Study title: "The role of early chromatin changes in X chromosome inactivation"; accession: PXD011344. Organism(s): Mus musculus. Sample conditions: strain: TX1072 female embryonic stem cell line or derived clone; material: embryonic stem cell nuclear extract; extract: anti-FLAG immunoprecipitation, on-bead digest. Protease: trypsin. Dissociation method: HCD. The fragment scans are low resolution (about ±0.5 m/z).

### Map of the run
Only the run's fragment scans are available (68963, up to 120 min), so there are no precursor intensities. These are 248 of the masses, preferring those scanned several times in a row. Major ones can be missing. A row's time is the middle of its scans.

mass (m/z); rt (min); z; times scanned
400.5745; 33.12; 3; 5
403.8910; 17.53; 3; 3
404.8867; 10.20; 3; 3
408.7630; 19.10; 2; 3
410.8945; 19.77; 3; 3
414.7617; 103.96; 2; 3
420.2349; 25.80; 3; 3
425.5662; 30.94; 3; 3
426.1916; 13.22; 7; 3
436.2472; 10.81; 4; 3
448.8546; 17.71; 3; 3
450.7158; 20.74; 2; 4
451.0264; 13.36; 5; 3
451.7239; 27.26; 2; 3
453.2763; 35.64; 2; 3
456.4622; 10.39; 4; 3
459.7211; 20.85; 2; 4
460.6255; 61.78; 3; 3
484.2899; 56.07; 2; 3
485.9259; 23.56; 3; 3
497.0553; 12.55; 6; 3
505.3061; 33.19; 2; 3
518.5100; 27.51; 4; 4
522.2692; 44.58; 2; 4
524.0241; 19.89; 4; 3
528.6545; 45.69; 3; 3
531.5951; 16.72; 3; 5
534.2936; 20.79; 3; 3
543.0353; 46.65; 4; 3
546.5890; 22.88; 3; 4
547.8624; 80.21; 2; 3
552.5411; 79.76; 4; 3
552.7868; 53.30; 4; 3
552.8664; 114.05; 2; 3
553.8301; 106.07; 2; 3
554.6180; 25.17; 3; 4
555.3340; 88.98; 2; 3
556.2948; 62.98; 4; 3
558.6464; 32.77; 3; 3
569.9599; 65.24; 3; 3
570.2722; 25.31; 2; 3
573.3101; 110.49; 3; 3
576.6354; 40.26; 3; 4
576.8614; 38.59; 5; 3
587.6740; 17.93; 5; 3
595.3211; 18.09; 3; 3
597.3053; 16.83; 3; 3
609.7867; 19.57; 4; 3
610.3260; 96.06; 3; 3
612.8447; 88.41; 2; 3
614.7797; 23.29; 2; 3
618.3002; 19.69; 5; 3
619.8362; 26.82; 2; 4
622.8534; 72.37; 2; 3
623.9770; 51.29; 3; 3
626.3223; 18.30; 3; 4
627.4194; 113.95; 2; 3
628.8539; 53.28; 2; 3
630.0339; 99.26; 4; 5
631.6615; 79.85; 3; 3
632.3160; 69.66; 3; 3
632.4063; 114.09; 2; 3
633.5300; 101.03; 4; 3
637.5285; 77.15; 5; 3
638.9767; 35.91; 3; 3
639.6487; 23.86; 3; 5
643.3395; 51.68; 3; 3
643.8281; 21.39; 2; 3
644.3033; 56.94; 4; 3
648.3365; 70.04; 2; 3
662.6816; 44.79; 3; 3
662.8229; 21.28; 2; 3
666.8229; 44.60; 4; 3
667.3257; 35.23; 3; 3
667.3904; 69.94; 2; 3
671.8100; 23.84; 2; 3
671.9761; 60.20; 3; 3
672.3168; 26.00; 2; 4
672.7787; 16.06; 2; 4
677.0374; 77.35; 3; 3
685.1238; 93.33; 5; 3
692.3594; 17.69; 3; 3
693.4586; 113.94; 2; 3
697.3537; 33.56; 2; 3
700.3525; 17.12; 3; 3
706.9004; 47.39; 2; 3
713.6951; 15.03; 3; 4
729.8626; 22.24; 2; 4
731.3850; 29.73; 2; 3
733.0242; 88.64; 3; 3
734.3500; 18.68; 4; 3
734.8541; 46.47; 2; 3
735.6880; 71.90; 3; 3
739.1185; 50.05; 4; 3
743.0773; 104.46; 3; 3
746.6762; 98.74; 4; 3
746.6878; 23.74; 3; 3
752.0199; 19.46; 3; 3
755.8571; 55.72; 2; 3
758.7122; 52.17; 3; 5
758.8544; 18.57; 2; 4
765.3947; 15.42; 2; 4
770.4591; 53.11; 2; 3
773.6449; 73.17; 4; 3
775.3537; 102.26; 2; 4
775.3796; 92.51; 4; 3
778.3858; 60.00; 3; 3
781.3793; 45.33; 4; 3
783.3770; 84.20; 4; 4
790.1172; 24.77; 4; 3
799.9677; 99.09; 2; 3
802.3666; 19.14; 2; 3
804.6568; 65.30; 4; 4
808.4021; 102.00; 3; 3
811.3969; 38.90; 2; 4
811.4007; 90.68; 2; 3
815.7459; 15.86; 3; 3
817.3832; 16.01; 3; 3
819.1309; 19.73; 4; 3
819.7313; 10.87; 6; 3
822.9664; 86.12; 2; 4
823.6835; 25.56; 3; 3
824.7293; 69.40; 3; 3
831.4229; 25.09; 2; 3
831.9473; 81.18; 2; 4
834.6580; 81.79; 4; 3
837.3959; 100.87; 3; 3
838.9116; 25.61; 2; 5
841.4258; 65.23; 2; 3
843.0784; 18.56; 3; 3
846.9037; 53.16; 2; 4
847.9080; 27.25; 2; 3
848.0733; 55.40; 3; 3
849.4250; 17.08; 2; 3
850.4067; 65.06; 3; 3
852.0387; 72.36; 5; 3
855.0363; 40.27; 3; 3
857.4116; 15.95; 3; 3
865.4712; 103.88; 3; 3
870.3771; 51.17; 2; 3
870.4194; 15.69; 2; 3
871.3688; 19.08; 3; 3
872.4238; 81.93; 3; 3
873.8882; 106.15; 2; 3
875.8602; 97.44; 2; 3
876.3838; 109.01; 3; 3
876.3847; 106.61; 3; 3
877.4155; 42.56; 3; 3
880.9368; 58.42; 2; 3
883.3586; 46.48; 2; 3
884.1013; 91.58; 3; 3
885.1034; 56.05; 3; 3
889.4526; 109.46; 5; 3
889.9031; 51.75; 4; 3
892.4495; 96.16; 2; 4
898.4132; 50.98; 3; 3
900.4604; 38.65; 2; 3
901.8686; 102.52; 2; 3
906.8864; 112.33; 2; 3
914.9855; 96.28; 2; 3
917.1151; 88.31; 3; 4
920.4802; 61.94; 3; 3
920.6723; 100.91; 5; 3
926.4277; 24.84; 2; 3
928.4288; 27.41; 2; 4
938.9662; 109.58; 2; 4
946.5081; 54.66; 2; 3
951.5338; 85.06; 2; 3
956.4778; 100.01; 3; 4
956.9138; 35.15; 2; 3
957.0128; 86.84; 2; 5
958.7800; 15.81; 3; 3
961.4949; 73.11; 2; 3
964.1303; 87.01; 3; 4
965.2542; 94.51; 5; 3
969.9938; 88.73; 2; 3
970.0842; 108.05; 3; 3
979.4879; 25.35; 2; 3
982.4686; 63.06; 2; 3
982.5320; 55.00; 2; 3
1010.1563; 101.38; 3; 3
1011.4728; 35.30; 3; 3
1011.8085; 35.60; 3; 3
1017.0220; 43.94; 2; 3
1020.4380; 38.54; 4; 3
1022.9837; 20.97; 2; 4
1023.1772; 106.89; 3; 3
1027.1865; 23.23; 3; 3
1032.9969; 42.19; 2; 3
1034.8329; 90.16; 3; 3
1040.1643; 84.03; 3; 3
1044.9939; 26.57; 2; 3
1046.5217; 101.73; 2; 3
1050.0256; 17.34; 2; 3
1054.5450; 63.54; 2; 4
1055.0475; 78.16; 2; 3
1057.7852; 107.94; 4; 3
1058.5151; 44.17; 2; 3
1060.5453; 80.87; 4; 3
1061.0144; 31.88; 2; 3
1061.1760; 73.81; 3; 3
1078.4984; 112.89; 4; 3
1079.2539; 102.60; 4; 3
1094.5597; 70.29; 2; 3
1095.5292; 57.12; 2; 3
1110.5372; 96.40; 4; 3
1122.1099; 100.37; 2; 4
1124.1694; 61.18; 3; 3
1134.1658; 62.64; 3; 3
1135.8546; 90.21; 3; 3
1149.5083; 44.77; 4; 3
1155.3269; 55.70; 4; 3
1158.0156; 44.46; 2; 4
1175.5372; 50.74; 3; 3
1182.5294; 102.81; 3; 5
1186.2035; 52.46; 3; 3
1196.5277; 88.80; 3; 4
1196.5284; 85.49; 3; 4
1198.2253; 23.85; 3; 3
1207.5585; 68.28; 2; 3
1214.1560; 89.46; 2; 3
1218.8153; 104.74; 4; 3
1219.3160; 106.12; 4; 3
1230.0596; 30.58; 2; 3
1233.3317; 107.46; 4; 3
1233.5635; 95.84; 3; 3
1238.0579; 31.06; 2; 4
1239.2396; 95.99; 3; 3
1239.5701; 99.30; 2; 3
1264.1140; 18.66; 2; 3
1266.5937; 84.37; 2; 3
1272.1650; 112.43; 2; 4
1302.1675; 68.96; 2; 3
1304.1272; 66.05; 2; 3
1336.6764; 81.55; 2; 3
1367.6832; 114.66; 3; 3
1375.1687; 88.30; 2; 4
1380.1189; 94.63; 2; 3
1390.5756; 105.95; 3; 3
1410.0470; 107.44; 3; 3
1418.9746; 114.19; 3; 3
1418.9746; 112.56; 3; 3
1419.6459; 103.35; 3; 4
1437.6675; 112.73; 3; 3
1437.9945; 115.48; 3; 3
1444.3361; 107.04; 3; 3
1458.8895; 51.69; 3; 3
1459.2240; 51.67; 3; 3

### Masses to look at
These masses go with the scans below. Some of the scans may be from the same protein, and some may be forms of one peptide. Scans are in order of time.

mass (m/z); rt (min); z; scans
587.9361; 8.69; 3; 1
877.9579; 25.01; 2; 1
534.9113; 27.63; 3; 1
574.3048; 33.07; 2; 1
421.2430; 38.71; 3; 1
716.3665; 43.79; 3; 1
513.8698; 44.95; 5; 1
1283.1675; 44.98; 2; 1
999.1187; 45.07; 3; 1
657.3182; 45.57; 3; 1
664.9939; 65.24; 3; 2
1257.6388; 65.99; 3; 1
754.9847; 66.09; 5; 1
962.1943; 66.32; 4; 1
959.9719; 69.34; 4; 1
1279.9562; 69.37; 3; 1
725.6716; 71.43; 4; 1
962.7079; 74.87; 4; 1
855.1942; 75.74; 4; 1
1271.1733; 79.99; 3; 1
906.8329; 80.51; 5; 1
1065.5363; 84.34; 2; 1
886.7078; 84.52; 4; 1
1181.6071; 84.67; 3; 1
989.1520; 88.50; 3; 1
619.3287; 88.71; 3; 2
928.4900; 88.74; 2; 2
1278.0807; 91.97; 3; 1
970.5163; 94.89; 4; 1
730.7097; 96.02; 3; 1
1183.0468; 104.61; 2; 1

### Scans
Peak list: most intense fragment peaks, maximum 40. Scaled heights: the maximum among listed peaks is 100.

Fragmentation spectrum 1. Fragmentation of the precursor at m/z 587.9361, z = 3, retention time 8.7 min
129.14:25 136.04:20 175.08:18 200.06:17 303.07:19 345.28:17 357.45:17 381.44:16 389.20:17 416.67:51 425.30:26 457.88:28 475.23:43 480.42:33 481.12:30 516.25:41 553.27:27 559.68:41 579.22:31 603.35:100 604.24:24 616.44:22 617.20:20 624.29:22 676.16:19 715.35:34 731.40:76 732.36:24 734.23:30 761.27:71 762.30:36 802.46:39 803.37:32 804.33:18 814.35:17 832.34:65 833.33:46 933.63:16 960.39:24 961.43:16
Fragment annotation:
175.08  y1
303.07  y2
381.44  b7(2+)
416.67  b8(2+)
475.23  y4
481.12  b9(2+)
516.25  b10(2+)
603.35  y5
604.24  y5+i
731.40  y6
732.36  y6+i
761.27  b7
762.30  b7+i
802.46  y7
814.35  b8-18
832.34  b8
960.39  b9
961.43  b9+i
Ranking:
1. ERGEDCAAQAQQATQR (99%)
Protein: Leucine zipper putative tumor suppressor 2 (Lzts2, Q91YU6)

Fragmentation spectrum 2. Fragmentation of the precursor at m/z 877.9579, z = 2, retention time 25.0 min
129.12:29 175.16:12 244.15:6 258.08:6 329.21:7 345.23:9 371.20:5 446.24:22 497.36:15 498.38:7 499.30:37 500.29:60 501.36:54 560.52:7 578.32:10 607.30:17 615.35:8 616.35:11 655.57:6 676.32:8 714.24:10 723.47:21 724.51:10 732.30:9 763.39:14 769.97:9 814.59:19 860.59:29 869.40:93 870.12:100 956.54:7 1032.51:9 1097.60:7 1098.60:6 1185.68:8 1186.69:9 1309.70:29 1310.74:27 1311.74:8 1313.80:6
Fragment annotation:
175.16  y1
345.23  b3
446.24  b4
497.36  y4
498.38  y4+i
607.30  y11(2+)
655.57  y12(2+)
723.47  y6
724.51  y6+i
769.97  y14(2+)
869.40  prec-18(2+)
1032.51  b10
1097.60  y10
1098.60  y10+i
1309.70  y12
1310.74  y12+i
Ranking:
1. TDKTPDGFAVPEPPKR (99%)
Protein: ATP-dependent RNA helicase DDX42 (Ddx42, Q810A7)

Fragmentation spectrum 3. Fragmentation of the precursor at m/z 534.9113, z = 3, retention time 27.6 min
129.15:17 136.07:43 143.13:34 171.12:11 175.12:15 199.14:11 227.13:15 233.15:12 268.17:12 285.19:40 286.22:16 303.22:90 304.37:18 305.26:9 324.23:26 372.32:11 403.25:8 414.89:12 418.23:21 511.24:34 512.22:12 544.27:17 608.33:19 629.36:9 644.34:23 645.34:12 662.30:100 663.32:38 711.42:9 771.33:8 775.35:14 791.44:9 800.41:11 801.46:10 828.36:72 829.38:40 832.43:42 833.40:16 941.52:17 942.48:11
Fragment annotation:
136.07  imm(Y)
143.13  b2(2+)
175.12  y1
285.19  b2
303.22  y2
414.89  b7(2+)
418.23  y3
511.24  b4
512.22  b4+i
608.33  b5
644.34  y5-18
645.34  y5-18+i
662.30  y5
663.32  y5+i
771.33  b6
775.35  y6
828.36  b7
829.38  b7+i
832.43  y7
833.40  y7+i
941.52  b8
942.48  b8+i
Ranking:
1. FHPEPYGLEDDQR (99%)
Protein: Catenin delta-1 (Ctnnd1, P30999)

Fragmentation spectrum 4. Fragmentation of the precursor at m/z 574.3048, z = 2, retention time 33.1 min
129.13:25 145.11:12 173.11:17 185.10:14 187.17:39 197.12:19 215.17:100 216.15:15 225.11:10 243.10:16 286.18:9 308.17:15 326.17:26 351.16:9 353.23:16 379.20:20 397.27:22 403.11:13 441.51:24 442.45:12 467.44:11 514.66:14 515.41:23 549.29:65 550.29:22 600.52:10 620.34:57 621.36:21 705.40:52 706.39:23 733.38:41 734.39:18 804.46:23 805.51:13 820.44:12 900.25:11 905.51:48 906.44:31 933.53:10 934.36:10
Fragment annotation:
129.13  y1-18
187.17  a2
197.12  b2-18
215.17  b2
397.27  b4-18
467.44  y8(2+)
733.38  y6
734.39  y6+i
820.44  y7
933.53  y8
Ranking:
1. LTLSMKPDDK (45%)
2. another sequence or form (55%)
Protein: Presequence protease, mitochondrial (Pitrm1, Q8K411), if the peptide is right

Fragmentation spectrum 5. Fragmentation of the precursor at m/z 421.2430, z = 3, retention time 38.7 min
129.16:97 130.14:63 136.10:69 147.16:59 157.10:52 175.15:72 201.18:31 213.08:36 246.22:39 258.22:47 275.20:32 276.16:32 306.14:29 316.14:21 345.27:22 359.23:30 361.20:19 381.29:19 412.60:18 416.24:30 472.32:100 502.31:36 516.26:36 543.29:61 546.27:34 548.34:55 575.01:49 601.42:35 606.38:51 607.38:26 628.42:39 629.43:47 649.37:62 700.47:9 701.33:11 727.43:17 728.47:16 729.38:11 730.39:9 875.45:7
Fragment annotation:
129.16  y1-18
147.16  y1
275.20  y2
472.32  b4
543.29  b5
606.38  y5
607.38  y5+i
727.43  b7
Ranking:
1. KVDEAIALFQK (90%)
2. SLGIFIDLQQK (5%)

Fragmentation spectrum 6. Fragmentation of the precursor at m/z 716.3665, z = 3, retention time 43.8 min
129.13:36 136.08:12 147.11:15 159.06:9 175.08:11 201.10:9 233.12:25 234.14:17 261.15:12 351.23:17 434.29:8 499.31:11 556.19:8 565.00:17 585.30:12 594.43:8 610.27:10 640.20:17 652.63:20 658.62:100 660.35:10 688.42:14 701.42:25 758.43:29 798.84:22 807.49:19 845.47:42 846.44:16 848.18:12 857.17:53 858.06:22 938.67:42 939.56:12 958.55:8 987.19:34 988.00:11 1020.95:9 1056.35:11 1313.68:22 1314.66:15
Fragment annotation:
129.13  y1-18
136.08  imm(Y)
147.11  y1
175.08  b2
234.14  y2
351.23  y7(2+)
434.29  y4
658.62  y19(3+)
688.42  b7-18
701.42  y7
758.43  y8
845.47  y9
846.44  y9+i
857.17  y17(2+)
938.67  y18(2+)
958.55  y10
987.19  y19(2+)
1313.68  y13
1314.66  y13+i
Ranking:
1. SSPYGTLKPEEISGPGLAESK (99%)
Protein: Protein PRRC2B (Prrc2b, Q7TPM1)

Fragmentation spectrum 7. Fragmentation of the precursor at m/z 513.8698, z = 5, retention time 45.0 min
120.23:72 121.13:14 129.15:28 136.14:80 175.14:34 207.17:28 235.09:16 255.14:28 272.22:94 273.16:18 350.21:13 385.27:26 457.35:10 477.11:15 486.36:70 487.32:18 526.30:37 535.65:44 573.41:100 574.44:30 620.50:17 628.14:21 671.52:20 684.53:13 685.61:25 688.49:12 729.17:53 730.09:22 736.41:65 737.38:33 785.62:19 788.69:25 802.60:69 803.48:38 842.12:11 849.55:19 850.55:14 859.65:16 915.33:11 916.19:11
Fragment annotation:
120.23  imm(F)
136.14  imm(Y)
175.14  y1
207.17  a2
235.09  b2
255.14  y2-17
272.22  y2
350.21  b3
385.27  y3
486.36  y4
487.32  y4+i
535.65  b14(3+)
573.41  y5
574.44  y5+i
736.41  y6
737.38  y6+i
788.69  y13-18(2+)
802.60  b14(2+)
849.55  y7
915.33  b16(2+)
Ranking:
1. FSDLKLNGPQDHNHLLYSTIPR (90%)
Protein: Catenin delta-1 (Ctnnd1, P30999)

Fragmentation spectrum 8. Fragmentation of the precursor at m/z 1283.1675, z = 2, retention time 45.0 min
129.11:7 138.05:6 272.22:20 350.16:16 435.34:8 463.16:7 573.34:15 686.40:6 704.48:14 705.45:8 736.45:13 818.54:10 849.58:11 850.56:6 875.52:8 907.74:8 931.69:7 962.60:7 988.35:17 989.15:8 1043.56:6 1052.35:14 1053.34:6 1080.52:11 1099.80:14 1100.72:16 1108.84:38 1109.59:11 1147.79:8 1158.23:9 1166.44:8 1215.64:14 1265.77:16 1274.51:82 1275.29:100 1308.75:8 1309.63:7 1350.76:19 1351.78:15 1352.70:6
Same neutral mass as scan 7, in a different charge state and at about the same time. Recurring here: that scan's b3, y2, y6 and y7.
Fragment annotation:
272.22  y2
350.16  b3
435.34  a4
463.16  b4
573.34  y5 or b5-18
686.40  b6-18
704.48  b6
705.45  b6+i
736.45  y6
818.54  b7
849.58  y7
850.56  y7+i
875.52  b8
931.69  y16(2+)
962.60  y8
988.35  y17(2+)
1052.35  y18(2+)
1099.80  y9 or y19-18(2+)
1100.72  b10
1108.84  y19(2+)
1147.79  b20(2+)
1166.44  y20(2+)
1215.64  b11
1274.51  prec-18(2+)
1350.76  y11
1351.78  y11+i
1352.70  b12
Ranking:
1. FSDLKLNGPQDHNHLLYSTIPR (99%)
Protein: Catenin delta-1 (Ctnnd1, P30999)

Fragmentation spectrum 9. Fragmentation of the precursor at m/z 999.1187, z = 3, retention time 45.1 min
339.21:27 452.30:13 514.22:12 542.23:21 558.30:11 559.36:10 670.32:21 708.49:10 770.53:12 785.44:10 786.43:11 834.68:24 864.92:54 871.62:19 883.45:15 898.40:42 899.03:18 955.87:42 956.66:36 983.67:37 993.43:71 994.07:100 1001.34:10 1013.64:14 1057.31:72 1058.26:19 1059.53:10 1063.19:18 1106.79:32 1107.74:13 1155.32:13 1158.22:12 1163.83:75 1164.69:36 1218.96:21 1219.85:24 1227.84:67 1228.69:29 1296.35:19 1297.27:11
Fragment annotation:
542.23  b5
670.32  b6
785.44  b20(3+)
834.68  y14(2+)
871.62  y8
883.45  b8
898.40  y23(3+) or b24(3+)
899.03  y15(2+)
955.87  y16(2+) or y25(3+)
993.43  prec-18(3+)
1013.64  y17(2+)
1057.31  y18(2+)
1063.19  b18(2+)
1106.79  y19(2+)
1163.83  y20(2+)
1227.84  y21(2+)
1296.35  y22(2+)
Ranking:
1. MGDTHQNVSDNEERFSNYPMVLGAQR (90%)
Protein: a variant or close relative of E3 ubiquitin-protein ligase TRIM21 (Trim21, Q62191)

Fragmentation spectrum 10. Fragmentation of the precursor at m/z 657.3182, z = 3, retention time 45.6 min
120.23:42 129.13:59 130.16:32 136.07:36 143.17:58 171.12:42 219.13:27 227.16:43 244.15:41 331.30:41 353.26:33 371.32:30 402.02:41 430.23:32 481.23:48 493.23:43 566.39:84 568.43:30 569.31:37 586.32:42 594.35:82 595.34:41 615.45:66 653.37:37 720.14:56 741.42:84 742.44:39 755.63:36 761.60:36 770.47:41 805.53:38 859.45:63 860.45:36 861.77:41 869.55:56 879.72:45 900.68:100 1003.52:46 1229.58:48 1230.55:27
Fragment annotation:
120.23  imm(F)
129.13  y1-18
353.26  b3
371.32  b6(2+)
430.23  y7(2+)
481.23  b4
594.35  b5
595.34  b5+i
615.45  y11(2+)
741.42  b6
742.44  b6+i
859.45  y7
860.45  y7+i
1003.52  y9
1229.58  y11
1230.55  y11+i
Ranking:
1. HSQQLFPEGSPSDQWVK (90%)
Protein: m7GpppN-mRNA hydrolase (Dcp2, Q9CYC6)

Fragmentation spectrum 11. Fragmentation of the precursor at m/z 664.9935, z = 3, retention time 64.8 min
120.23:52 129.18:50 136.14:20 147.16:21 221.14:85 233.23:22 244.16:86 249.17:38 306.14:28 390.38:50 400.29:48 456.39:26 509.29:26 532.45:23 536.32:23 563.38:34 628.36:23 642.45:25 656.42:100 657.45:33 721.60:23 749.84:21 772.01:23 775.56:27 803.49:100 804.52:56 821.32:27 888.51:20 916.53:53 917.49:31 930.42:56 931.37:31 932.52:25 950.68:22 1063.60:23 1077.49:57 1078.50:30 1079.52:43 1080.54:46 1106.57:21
Fragment annotation: no ion series assigned
Ranking: not identified

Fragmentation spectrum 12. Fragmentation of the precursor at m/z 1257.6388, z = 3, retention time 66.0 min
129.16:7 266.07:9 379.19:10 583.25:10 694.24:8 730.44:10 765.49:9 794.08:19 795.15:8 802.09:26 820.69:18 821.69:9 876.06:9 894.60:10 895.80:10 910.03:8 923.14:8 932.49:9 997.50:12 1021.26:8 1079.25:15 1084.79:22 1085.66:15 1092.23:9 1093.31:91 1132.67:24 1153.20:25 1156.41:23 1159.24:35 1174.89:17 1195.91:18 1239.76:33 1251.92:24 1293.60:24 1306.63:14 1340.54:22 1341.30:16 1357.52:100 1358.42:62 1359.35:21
Fragment annotation:
129.16  b2
266.07  b3
379.19  b4
583.25  y5-18
694.24  b7
730.44  y6
765.49  b8
794.08  b16(2+)
802.09  y14(2+)
910.03  y16(2+)
932.49  y8
1093.31  y20(2+)
1132.67  y10
1239.76  y23(2+)
1251.92  prec-18(3+)
1293.60  b13
Ranking:
1. AGHLDAEASGLRDPPVPPATTDPFLLAESDEAKVQR (90%)
Protein: Leucine zipper putative tumor suppressor 2 (Lzts2, Q91YU6)

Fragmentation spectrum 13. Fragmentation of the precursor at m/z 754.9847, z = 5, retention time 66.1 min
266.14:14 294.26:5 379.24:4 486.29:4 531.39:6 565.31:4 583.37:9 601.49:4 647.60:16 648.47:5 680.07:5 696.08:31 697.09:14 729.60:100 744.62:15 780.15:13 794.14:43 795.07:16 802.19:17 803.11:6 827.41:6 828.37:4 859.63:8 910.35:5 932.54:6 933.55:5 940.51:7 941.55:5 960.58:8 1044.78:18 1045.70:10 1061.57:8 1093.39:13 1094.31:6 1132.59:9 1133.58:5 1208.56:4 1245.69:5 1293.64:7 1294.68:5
The same neutral mass as scan 12, at another charge and at about the same time. The peaks in common include scan 12's b3, b4, b13, b16(2+), y8, y10 and y14(2+).
Fragment annotation:
266.14  b3
379.24  b4
531.39  y9(2+)
565.31  b6
583.37  y5-18
601.49  y5
647.60  b13(2+)
680.07  y12(2+)
696.08  b14(2+)
744.62  b15(2+)
794.14  b16(2+)
802.19  y14(2+)
827.41  y7-18
828.37  y7-18+i
859.63  y15(2+)
932.54  y8
960.58  y17(2+)
1044.78  y19(2+)
1061.57  y9
1093.39  y20(2+) or y31(3+)
1132.59  y10
1245.69  y11
1293.64  b13
1294.68  b13+i
Ranking:
1. AGHLDAEASGLRDPPVPPATTDPFLLAESDEAKVQR (99%)
Protein: Leucine zipper putative tumor suppressor 2 (Lzts2, Q91YU6)

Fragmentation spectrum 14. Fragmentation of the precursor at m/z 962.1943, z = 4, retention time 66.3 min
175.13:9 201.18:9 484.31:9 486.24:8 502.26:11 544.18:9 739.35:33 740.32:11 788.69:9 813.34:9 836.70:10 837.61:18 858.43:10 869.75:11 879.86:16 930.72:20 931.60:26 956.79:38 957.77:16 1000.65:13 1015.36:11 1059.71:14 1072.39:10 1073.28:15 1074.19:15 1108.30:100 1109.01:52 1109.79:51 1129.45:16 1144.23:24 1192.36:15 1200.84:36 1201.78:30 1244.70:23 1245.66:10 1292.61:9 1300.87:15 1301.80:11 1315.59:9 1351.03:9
Fragment annotation:
175.13  y1
201.18  b2
484.31  b5-18
486.24  y4
502.26  b5
739.35  y19(3+)
858.43  y7
1059.71  y18(2+)
1108.30  y19(2+)
1200.84  y10 or y21(2+)
1300.87  y23(2+)
1315.59  y11
Ranking:
1. LSATEPSDEDTVSLNAPMSNIVEEDQTIKEDACHR at M+1 (75%)
2. LSATEPSDEDTVSLNAPMSNIVEEDQ[Deamidated]TIKEDACHR (10%)
3. LSATEPSDEDTVSLNAPMSN[Deamidated]IVEEDQTIKEDACHR (5%)
Protein: Leucine-rich repeat and calponin homology domain-containing protein 1 (Lrch1, P62046)

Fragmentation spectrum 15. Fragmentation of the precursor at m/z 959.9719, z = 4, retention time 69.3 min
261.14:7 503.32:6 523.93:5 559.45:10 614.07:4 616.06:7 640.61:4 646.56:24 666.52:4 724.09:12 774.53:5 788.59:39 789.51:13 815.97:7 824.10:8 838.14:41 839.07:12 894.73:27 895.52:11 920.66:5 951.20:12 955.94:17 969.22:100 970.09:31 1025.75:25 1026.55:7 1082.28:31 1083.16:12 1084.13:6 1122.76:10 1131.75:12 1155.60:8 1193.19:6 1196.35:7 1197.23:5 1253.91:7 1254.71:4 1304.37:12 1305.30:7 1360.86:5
Fragment annotation:
261.14  b2
503.32  y4
523.93  b9(2+)
559.45  b10(2+)
616.06  b11(2+)
646.56  y16(3+)
666.52  b12(2+)
724.09  b13(2+)
788.59  b14(2+)
838.14  b15(2+)
894.73  b16(2+)
920.66  y15(2+)
951.20  b17(2+)
969.22  y16(2+)
1025.75  y17(2+)
1082.28  y18(2+)
1131.75  y19(2+)
1193.19  y31(3+)
1196.35  y20(2+)
1253.91  y21(2+)
1304.37  y22(2+)
1360.86  y23(2+)
Ranking:
1. MEIVDHALHALTDEVIIPHSGWEREPNEDCKPR (90%)
Protein: Catenin delta-1 (Ctnnd1, P30999)

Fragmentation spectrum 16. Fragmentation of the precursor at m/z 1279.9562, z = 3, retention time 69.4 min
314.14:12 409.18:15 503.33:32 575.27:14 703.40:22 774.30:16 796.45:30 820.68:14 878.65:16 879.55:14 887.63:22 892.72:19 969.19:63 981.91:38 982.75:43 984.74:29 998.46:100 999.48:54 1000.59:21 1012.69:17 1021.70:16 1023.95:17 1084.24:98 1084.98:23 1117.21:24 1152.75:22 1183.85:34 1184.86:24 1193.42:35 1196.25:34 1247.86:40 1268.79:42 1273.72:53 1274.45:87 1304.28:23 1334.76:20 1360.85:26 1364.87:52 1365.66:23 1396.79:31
Fragment annotation:
503.33  y4
796.45  b7
969.19  y16(2+)
1084.24  y28(3+)
1193.42  y31(3+)
1196.25  y20(2+)
1273.72  prec-18(3+)
1304.28  y22(2+)
1360.85  y23(2+)
Ranking:
1. MEIVDHALHALTDEVIIPHSGWEREPNEDCKPR at M+1 (60%)
2. another sequence or form (40%)
Protein: Catenin delta-1 (Ctnnd1, P30999), if the peptide is right

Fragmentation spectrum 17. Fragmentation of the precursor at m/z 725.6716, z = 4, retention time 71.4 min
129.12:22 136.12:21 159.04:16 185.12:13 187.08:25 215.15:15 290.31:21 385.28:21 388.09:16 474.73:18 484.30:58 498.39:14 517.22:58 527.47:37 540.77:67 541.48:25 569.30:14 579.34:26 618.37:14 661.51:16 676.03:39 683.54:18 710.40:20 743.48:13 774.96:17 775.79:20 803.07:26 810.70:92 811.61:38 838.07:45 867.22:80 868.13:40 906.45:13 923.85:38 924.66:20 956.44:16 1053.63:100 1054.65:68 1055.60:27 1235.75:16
Fragment annotation:
159.04  imm(W)
385.28  y3
484.30  b13(3+)
498.39  y4
517.22  b14(3+)
527.47  y9(2+)
540.77  b15(3+)
569.30  y5
661.51  b12(2+)
676.03  y12(2+)
683.54  y6
774.96  b14(2+)
810.70  b15(2+)
867.22  b16(2+)
923.85  b17(2+)
956.44  y8
1053.63  y9
1054.65  y9+i
Ranking:
1. HSIPLAHVRPVNQVALLPSWNAIPIR at M+1 (90%)
Protein: UDP-N-acetylglucosamine transferase subunit ALG13 (Alg13, Q9D8C3)

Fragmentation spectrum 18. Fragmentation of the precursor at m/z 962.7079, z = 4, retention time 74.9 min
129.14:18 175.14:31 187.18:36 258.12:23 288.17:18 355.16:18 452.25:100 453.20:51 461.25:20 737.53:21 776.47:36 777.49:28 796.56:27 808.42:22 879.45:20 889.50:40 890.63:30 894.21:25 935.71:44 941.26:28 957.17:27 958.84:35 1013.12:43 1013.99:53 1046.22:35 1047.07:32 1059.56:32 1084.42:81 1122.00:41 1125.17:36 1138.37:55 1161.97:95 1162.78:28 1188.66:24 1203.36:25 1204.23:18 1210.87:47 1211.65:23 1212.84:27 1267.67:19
Fragment annotation:
129.14  y1-18
258.12  y2-18
461.25  y4
776.47  y7
796.56  b14(2+)
889.50  y8
935.71  b16(2+)
1059.56  y10
1138.37  b19(2+)
1188.66  y11
Ranking:
1. LRYTEEGKDVDVSVYDFEEEQQEGLLSEVNAEK (90%)
Protein: Transcriptional repressor CTCF (Ctcf, Q61164)

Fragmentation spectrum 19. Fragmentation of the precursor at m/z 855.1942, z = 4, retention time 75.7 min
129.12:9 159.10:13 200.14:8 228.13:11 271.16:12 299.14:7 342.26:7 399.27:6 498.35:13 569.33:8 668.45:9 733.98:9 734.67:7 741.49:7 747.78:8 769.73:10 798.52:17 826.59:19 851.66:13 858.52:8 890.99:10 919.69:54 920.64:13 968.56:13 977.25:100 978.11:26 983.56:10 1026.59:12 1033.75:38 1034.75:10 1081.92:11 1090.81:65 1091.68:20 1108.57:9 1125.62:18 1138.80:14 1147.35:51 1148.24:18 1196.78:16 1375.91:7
Fragment annotation:
159.10  imm(W)
271.16  b3
342.26  b4
399.27  b5
498.35  b6
569.33  b7
668.45  b8
769.73  y14(2+)
798.52  y22(3+)
826.59  y15(2+)
858.52  y7
890.99  y16(2+)
919.69  y17(2+)
977.25  y18(2+)
1026.59  b11
1033.75  y19(2+)
1090.81  y20(2+)
1108.57  y9 or b12-17
1125.62  b12
1147.35  y21(2+)
1196.78  y22(2+)
1375.91  y25(2+)
Ranking:
1. AAQAGVAVGDWVLNIDGENAGSLTHIEAQNKIR (99%)
Protein: PDZ and LIM domain protein 7 (Pdlim7, Q3TJD7)

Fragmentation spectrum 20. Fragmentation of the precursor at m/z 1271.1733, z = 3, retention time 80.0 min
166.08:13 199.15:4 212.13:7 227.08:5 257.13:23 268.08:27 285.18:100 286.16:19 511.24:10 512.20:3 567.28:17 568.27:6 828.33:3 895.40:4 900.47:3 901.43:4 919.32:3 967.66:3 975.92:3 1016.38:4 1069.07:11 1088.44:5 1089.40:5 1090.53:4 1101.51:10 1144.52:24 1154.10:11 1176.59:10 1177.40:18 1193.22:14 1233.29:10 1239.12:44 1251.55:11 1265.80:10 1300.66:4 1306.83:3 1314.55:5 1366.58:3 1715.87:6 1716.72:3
Fragment annotation: no ion series assigned
Ranking: no reliable match

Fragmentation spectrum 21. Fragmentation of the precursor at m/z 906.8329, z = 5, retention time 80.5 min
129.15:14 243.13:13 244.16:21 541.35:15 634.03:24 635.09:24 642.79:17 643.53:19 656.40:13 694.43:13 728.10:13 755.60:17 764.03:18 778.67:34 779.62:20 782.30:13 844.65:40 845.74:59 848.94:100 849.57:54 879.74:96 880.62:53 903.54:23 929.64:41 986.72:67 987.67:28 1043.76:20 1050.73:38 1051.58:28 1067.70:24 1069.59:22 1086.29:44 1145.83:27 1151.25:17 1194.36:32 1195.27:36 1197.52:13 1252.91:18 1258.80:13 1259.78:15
Fragment annotation:
541.35  y4
642.79  b11(2+)
656.40  y5
694.43  b6-18
764.03  b13(2+)
844.65  y14(2+)
903.54  prec-18(5+)
929.64  y16(2+)
1069.59  b9
1086.29  y19(2+)
1151.25  y20(2+)
1194.36  y21(2+)
1197.52  b10
Ranking:
1. LRAENQELDQSLELMDQESEAQDVAMTQ[Deamidated]TLQSLKDTQHR (40%)
2. LRAENQELDQSLELMDQESEAQDVAMTQTLQ[Deamidated]SLKDTQHR (35%)
3. another sequence or form (25%)
Protein: HAUS augmin-like complex subunit 5 (Haus5, Q9D786), if the peptide is right

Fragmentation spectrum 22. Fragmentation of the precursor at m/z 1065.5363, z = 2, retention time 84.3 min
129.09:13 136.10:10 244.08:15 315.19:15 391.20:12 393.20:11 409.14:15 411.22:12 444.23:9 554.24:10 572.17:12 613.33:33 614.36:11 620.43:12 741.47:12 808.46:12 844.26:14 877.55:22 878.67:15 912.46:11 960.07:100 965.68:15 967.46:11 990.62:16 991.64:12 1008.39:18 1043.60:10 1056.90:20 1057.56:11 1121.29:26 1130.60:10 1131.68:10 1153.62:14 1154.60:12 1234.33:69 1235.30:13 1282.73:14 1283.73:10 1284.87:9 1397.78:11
Fragment annotation:
129.09  y1-18
136.10  imm(Y)
315.19  b3
444.23  b4
620.43  y5
808.46  y14(2+)
844.26  y15(2+)
877.55  y8
878.67  y8+i
965.68  y17(2+)
990.62  y9
991.64  y9+i
1153.62  y10
1154.60  y10+i
1282.73  y11
1283.73  y11+i
1397.78  y12
Ranking:
1. SLNEASMDEYLGSLGLFRK (90%)
Protein: UDP-N-acetylglucosamine transferase subunit ALG13 (Alg13, Q9D8C3)

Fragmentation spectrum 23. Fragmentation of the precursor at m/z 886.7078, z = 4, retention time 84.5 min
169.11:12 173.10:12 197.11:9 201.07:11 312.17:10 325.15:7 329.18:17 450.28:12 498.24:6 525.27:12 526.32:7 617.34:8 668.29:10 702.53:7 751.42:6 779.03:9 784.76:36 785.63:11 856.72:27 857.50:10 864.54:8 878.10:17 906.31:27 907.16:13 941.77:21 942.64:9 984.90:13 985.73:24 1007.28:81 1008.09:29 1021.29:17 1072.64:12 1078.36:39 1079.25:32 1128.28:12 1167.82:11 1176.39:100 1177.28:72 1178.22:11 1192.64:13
Fragment annotation:
173.10  a2
201.07  b2
312.17  b3-17
329.18  b3
450.28  y3
525.27  b5
617.34  y10(2+)
784.76  y21(3+)
856.72  y14(2+)
941.77  y16(2+)
984.90  y17(2+)
1007.28  y28(3+)
1078.36  y19(2+)
1176.39  y21(2+)
1192.64  b12
Ranking:
1. TVQPVPMGPDGLPVDASAVSNNYIQTLGRDFRK at M+1 (40%)
2. TVQPVPMGPDGLPVDASAVSN[Deamidated]NYIQTLGRDFRK (20%)
3. TVQPVPMGPDGLPVDASAVSNN[Deamidated]YIQTLGRDFRK (20%)
4. another sequence or form (20%)
Protein: Catenin delta-1 (Ctnnd1, P30999), if the peptide is right

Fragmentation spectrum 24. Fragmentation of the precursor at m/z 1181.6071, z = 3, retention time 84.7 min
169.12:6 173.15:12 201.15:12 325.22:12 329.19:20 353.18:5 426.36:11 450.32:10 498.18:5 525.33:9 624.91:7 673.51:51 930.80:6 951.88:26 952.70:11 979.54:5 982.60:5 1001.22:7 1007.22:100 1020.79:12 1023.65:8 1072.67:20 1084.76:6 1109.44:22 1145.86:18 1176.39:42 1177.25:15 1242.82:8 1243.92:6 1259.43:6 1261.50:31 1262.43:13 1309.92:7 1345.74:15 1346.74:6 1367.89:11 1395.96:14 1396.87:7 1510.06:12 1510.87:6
Fragment annotation:
173.15  a2
201.15  b2
329.19  b3
426.36  b4
450.32  y3
525.33  b5
930.80  y26(3+)
1007.22  y28(3+)
1020.79  y18(2+)
1072.67  y30(3+)
1176.39  y21(2+)
1261.50  y23(2+)
1309.92  y24-18(2+)
1395.96  y26(2+)
1510.06  y28(2+)
1510.87  y12
Ranking:
1. TVQPVPMGPDGLPVDASAVSNNYIQTLGRDFRK (90%)
Protein: Catenin delta-1 (Ctnnd1, P30999)

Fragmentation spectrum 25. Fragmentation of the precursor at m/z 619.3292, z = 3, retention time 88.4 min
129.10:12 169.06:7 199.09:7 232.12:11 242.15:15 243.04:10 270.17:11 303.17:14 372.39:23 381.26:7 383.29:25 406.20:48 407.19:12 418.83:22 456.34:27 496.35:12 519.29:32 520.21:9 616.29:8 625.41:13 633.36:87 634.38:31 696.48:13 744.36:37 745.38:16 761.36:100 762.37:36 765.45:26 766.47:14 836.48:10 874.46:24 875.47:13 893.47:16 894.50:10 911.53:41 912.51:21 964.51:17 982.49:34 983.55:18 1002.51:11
Fragment annotation:
199.09  b2
232.12  y2
242.15  a3
270.17  b3
303.17  y3
381.26  y7(2+)
383.29  b4
406.20  y4
407.19  y4+i
418.83  b9-18(2+)
456.34  b10(2+)
496.35  b5
519.29  y5
520.21  y5+i
625.41  b6
633.36  y6
634.38  y6+i
696.48  b7
744.36  y7-17
745.38  y7-17+i
761.36  y7
762.37  y7+i
765.45  b8-18
766.47  b8-18+i
836.48  b9-18
874.46  y8
875.47  y8+i
893.47  b10-18
894.50  b10-18+i
911.53  b10
912.51  b10+i
964.51  b11-18
982.49  b11
983.55  b11+i
1002.51  y10
Ranking:
1. TPAILEASAGAIQNLCAGR (99%)
Protein: Catenin delta-1 (Ctnnd1, P30999)

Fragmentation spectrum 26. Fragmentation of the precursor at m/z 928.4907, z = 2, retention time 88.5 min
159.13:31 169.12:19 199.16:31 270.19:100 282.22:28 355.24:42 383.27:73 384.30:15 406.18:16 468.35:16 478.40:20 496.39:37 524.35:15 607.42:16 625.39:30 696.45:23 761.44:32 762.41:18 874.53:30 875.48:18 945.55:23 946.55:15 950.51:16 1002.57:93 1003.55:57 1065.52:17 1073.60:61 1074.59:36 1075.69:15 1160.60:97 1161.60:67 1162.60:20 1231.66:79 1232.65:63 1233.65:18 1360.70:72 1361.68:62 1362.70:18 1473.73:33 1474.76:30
Same neutral mass as scan 25, at another charge and at about the same time. Shared peaks include that scan's b4, b5, b6, b7, y4, y7, y8 and y10.
Fragment annotation:
199.16  b2
270.19  b3
355.24  a4
383.27  b4
384.30  b4+i
406.18  y4
468.35  a5
478.40  b5-18
496.39  b5
607.42  b6-18
625.39  b6
696.45  b7
761.44  y7
762.41  y7+i
874.53  y8
875.48  y8+i
945.55  y9
946.55  y9+i
1002.57  y10
1003.55  y10+i
1073.60  y11
1074.59  y11+i
1160.60  y12
1161.60  y12+i
1231.66  y13
1232.65  y13+i
1360.70  y14
1361.68  y14+i
1473.73  y15
1474.76  y15+i
Ranking:
1. TPAILEASAGAIQNLCAGR (99%)
Protein: Catenin delta-1 (Ctnnd1, P30999)

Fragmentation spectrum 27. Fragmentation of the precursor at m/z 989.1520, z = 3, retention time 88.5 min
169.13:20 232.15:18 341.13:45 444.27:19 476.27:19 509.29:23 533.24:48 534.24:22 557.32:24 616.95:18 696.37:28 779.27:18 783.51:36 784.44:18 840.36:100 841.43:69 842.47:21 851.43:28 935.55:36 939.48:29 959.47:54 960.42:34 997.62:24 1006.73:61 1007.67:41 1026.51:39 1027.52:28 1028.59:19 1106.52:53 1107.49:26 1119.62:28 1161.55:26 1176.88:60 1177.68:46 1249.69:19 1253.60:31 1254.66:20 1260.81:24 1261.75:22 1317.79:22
Fragment annotation:
169.13  b3-17
557.32  y5
616.95  b14(2+)
783.51  b17(2+)
935.55  b11
959.47  y9
960.42  y9+i
1106.52  y10
1107.49  y10+i
1253.60  y11
1254.66  y11+i
Ranking:
1. AGGVGGLRVPAPVTMDSFFFGCELSGHTR (90%)
Protein: Nucleoplasmin-3 (Npm3, Q9CPP0)

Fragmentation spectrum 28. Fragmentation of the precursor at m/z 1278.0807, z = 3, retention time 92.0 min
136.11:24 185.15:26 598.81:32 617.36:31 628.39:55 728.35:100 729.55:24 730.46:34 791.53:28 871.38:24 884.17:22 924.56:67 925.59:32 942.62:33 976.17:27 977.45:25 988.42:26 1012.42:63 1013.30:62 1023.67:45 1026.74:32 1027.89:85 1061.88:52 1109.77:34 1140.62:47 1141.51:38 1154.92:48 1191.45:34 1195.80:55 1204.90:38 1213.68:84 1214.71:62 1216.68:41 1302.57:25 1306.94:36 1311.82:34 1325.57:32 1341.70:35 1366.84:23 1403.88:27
Fragment annotation:
617.36  b6
730.46  b7
884.17  y26(3+)
924.56  b9-18
942.62  b9
1216.68  b23(2+)
1311.82  b13
1325.57  y26(2+)
Ranking:
1. ASTMLLLLVAVAQTLIEIRAAPRPAPLPARSPAGGPGR (35%)
2. another sequence or form (65%)

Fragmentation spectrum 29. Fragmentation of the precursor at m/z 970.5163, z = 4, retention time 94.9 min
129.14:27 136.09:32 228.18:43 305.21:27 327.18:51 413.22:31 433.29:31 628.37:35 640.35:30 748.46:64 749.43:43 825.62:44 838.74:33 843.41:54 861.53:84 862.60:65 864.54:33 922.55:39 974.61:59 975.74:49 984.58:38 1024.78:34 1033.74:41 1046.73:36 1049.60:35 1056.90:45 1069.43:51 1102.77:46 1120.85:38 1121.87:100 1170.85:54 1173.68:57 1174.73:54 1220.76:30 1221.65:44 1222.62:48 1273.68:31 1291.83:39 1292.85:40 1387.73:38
Fragment annotation:
129.14  y1-18
228.18  b2
305.21  y3
433.29  y4
640.35  b6-18
748.46  y7
861.53  y8
974.61  y9
1024.78  b22-18(2+)
1033.74  b22(2+)
1069.43  b23(2+)
1102.77  y10
1173.68  y11
1273.68  b13
1387.73  y13
Ranking:
1. VQSETIATAGSEVPKAPAASAVAGPTVDVAQLLSEVQASK at M+1 (90%)
Protein: Protein NYNRIN (Nynrin, Q5DTZ0)

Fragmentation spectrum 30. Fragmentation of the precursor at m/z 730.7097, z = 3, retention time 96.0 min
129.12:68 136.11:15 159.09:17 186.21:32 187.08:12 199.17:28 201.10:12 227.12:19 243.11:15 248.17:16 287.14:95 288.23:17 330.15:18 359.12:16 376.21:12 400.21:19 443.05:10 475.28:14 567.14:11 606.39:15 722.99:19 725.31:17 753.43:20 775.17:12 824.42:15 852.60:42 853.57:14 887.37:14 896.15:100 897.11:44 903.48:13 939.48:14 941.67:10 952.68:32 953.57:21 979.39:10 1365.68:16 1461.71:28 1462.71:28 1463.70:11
Fragment annotation:
129.12  y1-18
159.09  imm(W)
248.17  y2
287.14  b2
359.12  y3-17
376.21  y3
400.21  b3
475.28  y4
606.39  y5
753.43  y6
824.42  y14(2+)
852.60  y15(2+)
896.15  y16(2+)
939.48  y7
952.68  y17(2+)
1461.71  y12
1462.71  y12+i
Ranking:
1. [Acetyl]-MLLSGGKPPAQEWFMVQTK (99%)
Protein: Protein NYNRIN (Nynrin, Q5DTZ0)

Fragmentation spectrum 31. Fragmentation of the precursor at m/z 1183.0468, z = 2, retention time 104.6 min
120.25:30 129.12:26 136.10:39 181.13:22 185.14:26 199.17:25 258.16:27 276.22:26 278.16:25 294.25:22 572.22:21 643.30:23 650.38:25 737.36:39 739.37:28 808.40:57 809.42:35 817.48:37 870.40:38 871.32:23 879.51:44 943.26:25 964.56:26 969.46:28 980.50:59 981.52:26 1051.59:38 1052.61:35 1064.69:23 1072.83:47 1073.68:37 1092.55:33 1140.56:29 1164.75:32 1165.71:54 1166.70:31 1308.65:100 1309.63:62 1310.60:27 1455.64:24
Fragment annotation:
120.25  imm(F)
129.12  y1-18
136.10  imm(Y)
278.16  y2
739.37  y6
870.40  y7
871.32  y7+i
969.46  y8
1308.65  y11
1309.63  y11+i
1455.64  y12
Ranking:
1. GYPTITGGYFPEIVMTDMNMK (90%)
Protein: UDP-N-acetylglucosamine transferase subunit ALG13 (Alg13, Q9D8C3)

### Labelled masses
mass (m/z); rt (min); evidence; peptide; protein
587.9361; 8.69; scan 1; ERGEDCAAQAQQATQR; Lzts2
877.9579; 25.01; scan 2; TDKTPDGFAVPEPPKR; Ddx42
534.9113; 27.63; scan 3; FHPEPYGLEDDQR; Ctnnd1
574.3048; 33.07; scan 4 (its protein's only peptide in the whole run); LTLSMKPDDK (only a guess); Pitrm1, if the peptide is right (rests on one peptide)
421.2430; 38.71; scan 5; KVDEAIALFQK; -
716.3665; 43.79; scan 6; SSPYGTLKPEEISGPGLAESK; Prrc2b
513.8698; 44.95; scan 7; FSDLKLNGPQDHNHLLYSTIPR; Ctnnd1
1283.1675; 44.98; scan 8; FSDLKLNGPQDHNHLLYSTIPR; Ctnnd1
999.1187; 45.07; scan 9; MGDTHQNVSDNEERFSNYPMVLGAQR; a variant or close relative of Trim21
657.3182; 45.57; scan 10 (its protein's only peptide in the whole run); HSQQLFPEGSPSDQWVK; Dcp2 (rests on one peptide)
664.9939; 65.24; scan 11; not assigned; -
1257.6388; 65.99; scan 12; AGHLDAEASGLRDPPVPPATTDPFLLAESDEAKVQR; Lzts2
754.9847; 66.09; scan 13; AGHLDAEASGLRDPPVPPATTDPFLLAESDEAKVQR; Lzts2
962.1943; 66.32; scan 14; LSATEPSDEDTVSLNAPMSNIVEEDQTIKEDACHR at M+1 (uncertain); Lrch1
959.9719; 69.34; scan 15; MEIVDHALHALTDEVIIPHSGWEREPNEDCKPR; Ctnnd1
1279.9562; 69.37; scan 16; MEIVDHALHALTDEVIIPHSGWEREPNEDCKPR at M+1 (uncertain); Ctnnd1, if the peptide is right
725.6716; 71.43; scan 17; HSIPLAHVRPVNQVALLPSWNAIPIR at M+1; Alg13
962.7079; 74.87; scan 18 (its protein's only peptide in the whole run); LRYTEEGKDVDVSVYDFEEEQQEGLLSEVNAEK; Ctcf (rests on one peptide)
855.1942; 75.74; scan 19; AAQAGVAVGDWVLNIDGENAGSLTHIEAQNKIR; Pdlim7
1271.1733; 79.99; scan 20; not assigned; -
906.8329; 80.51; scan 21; LRAENQELDQSLELMDQESEAQDVAMTQ[Deamidated]TLQSLKDTQHR (only a guess); Haus5, if the peptide is right
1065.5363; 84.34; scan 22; SLNEASMDEYLGSLGLFRK; Alg13
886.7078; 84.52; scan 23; TVQPVPMGPDGLPVDASAVSNNYIQTLGRDFRK at M+1 (only a guess); Ctnnd1, if the peptide is right
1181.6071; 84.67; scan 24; TVQPVPMGPDGLPVDASAVSNNYIQTLGRDFRK; Ctnnd1
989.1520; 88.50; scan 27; AGGVGGLRVPAPVTMDSFFFGCELSGHTR; Npm3
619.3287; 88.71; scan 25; TPAILEASAGAIQNLCAGR; Ctnnd1
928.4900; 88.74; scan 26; TPAILEASAGAIQNLCAGR; Ctnnd1
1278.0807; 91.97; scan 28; ASTMLLLLVAVAQTLIEIRAAPRPAPLPARSPAGGPGR (only a guess); -
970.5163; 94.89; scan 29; VQSETIATAGSEVPKAPAASAVAGPTVDVAQLLSEVQASK at M+1; Nynrin
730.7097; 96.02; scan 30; [Acetyl]-MLLSGGKPPAQEWFMVQTK; Nynrin
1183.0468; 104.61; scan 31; GYPTITGGYFPEIVMTDMNMK; Alg13

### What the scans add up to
- Scans 1, 12 and 13: 2 peptides of Leucine zipper putative tumor suppressor 2 (Lzts2, Q91YU6). These scans cover residues 369-384 and 529-564 of its 671 residues.
- Scans 3, 7, 8, 15, 24, 25 and 26: 5 peptides of Catenin delta-1 (Ctnnd1, P30999). These scans cover residues 80-101, 152-184, 275-287, 487-519 and 677-695 of its 938 residues. Scans 16 and 23 may belong here too.
- Scans 17, 22 and 31: 3 peptides of UDP-N-acetylglucosamine transferase subunit ALG13 (Alg13, Q9D8C3). These scans cover residues 210-228, 529-554 and 558-578 of its 1166 residues.
- Scans 29 and 30: 2 peptides of Protein NYNRIN (Nynrin, Q5DTZ0). These scans cover residues 1-19 and 618-657 of its 1840 residues.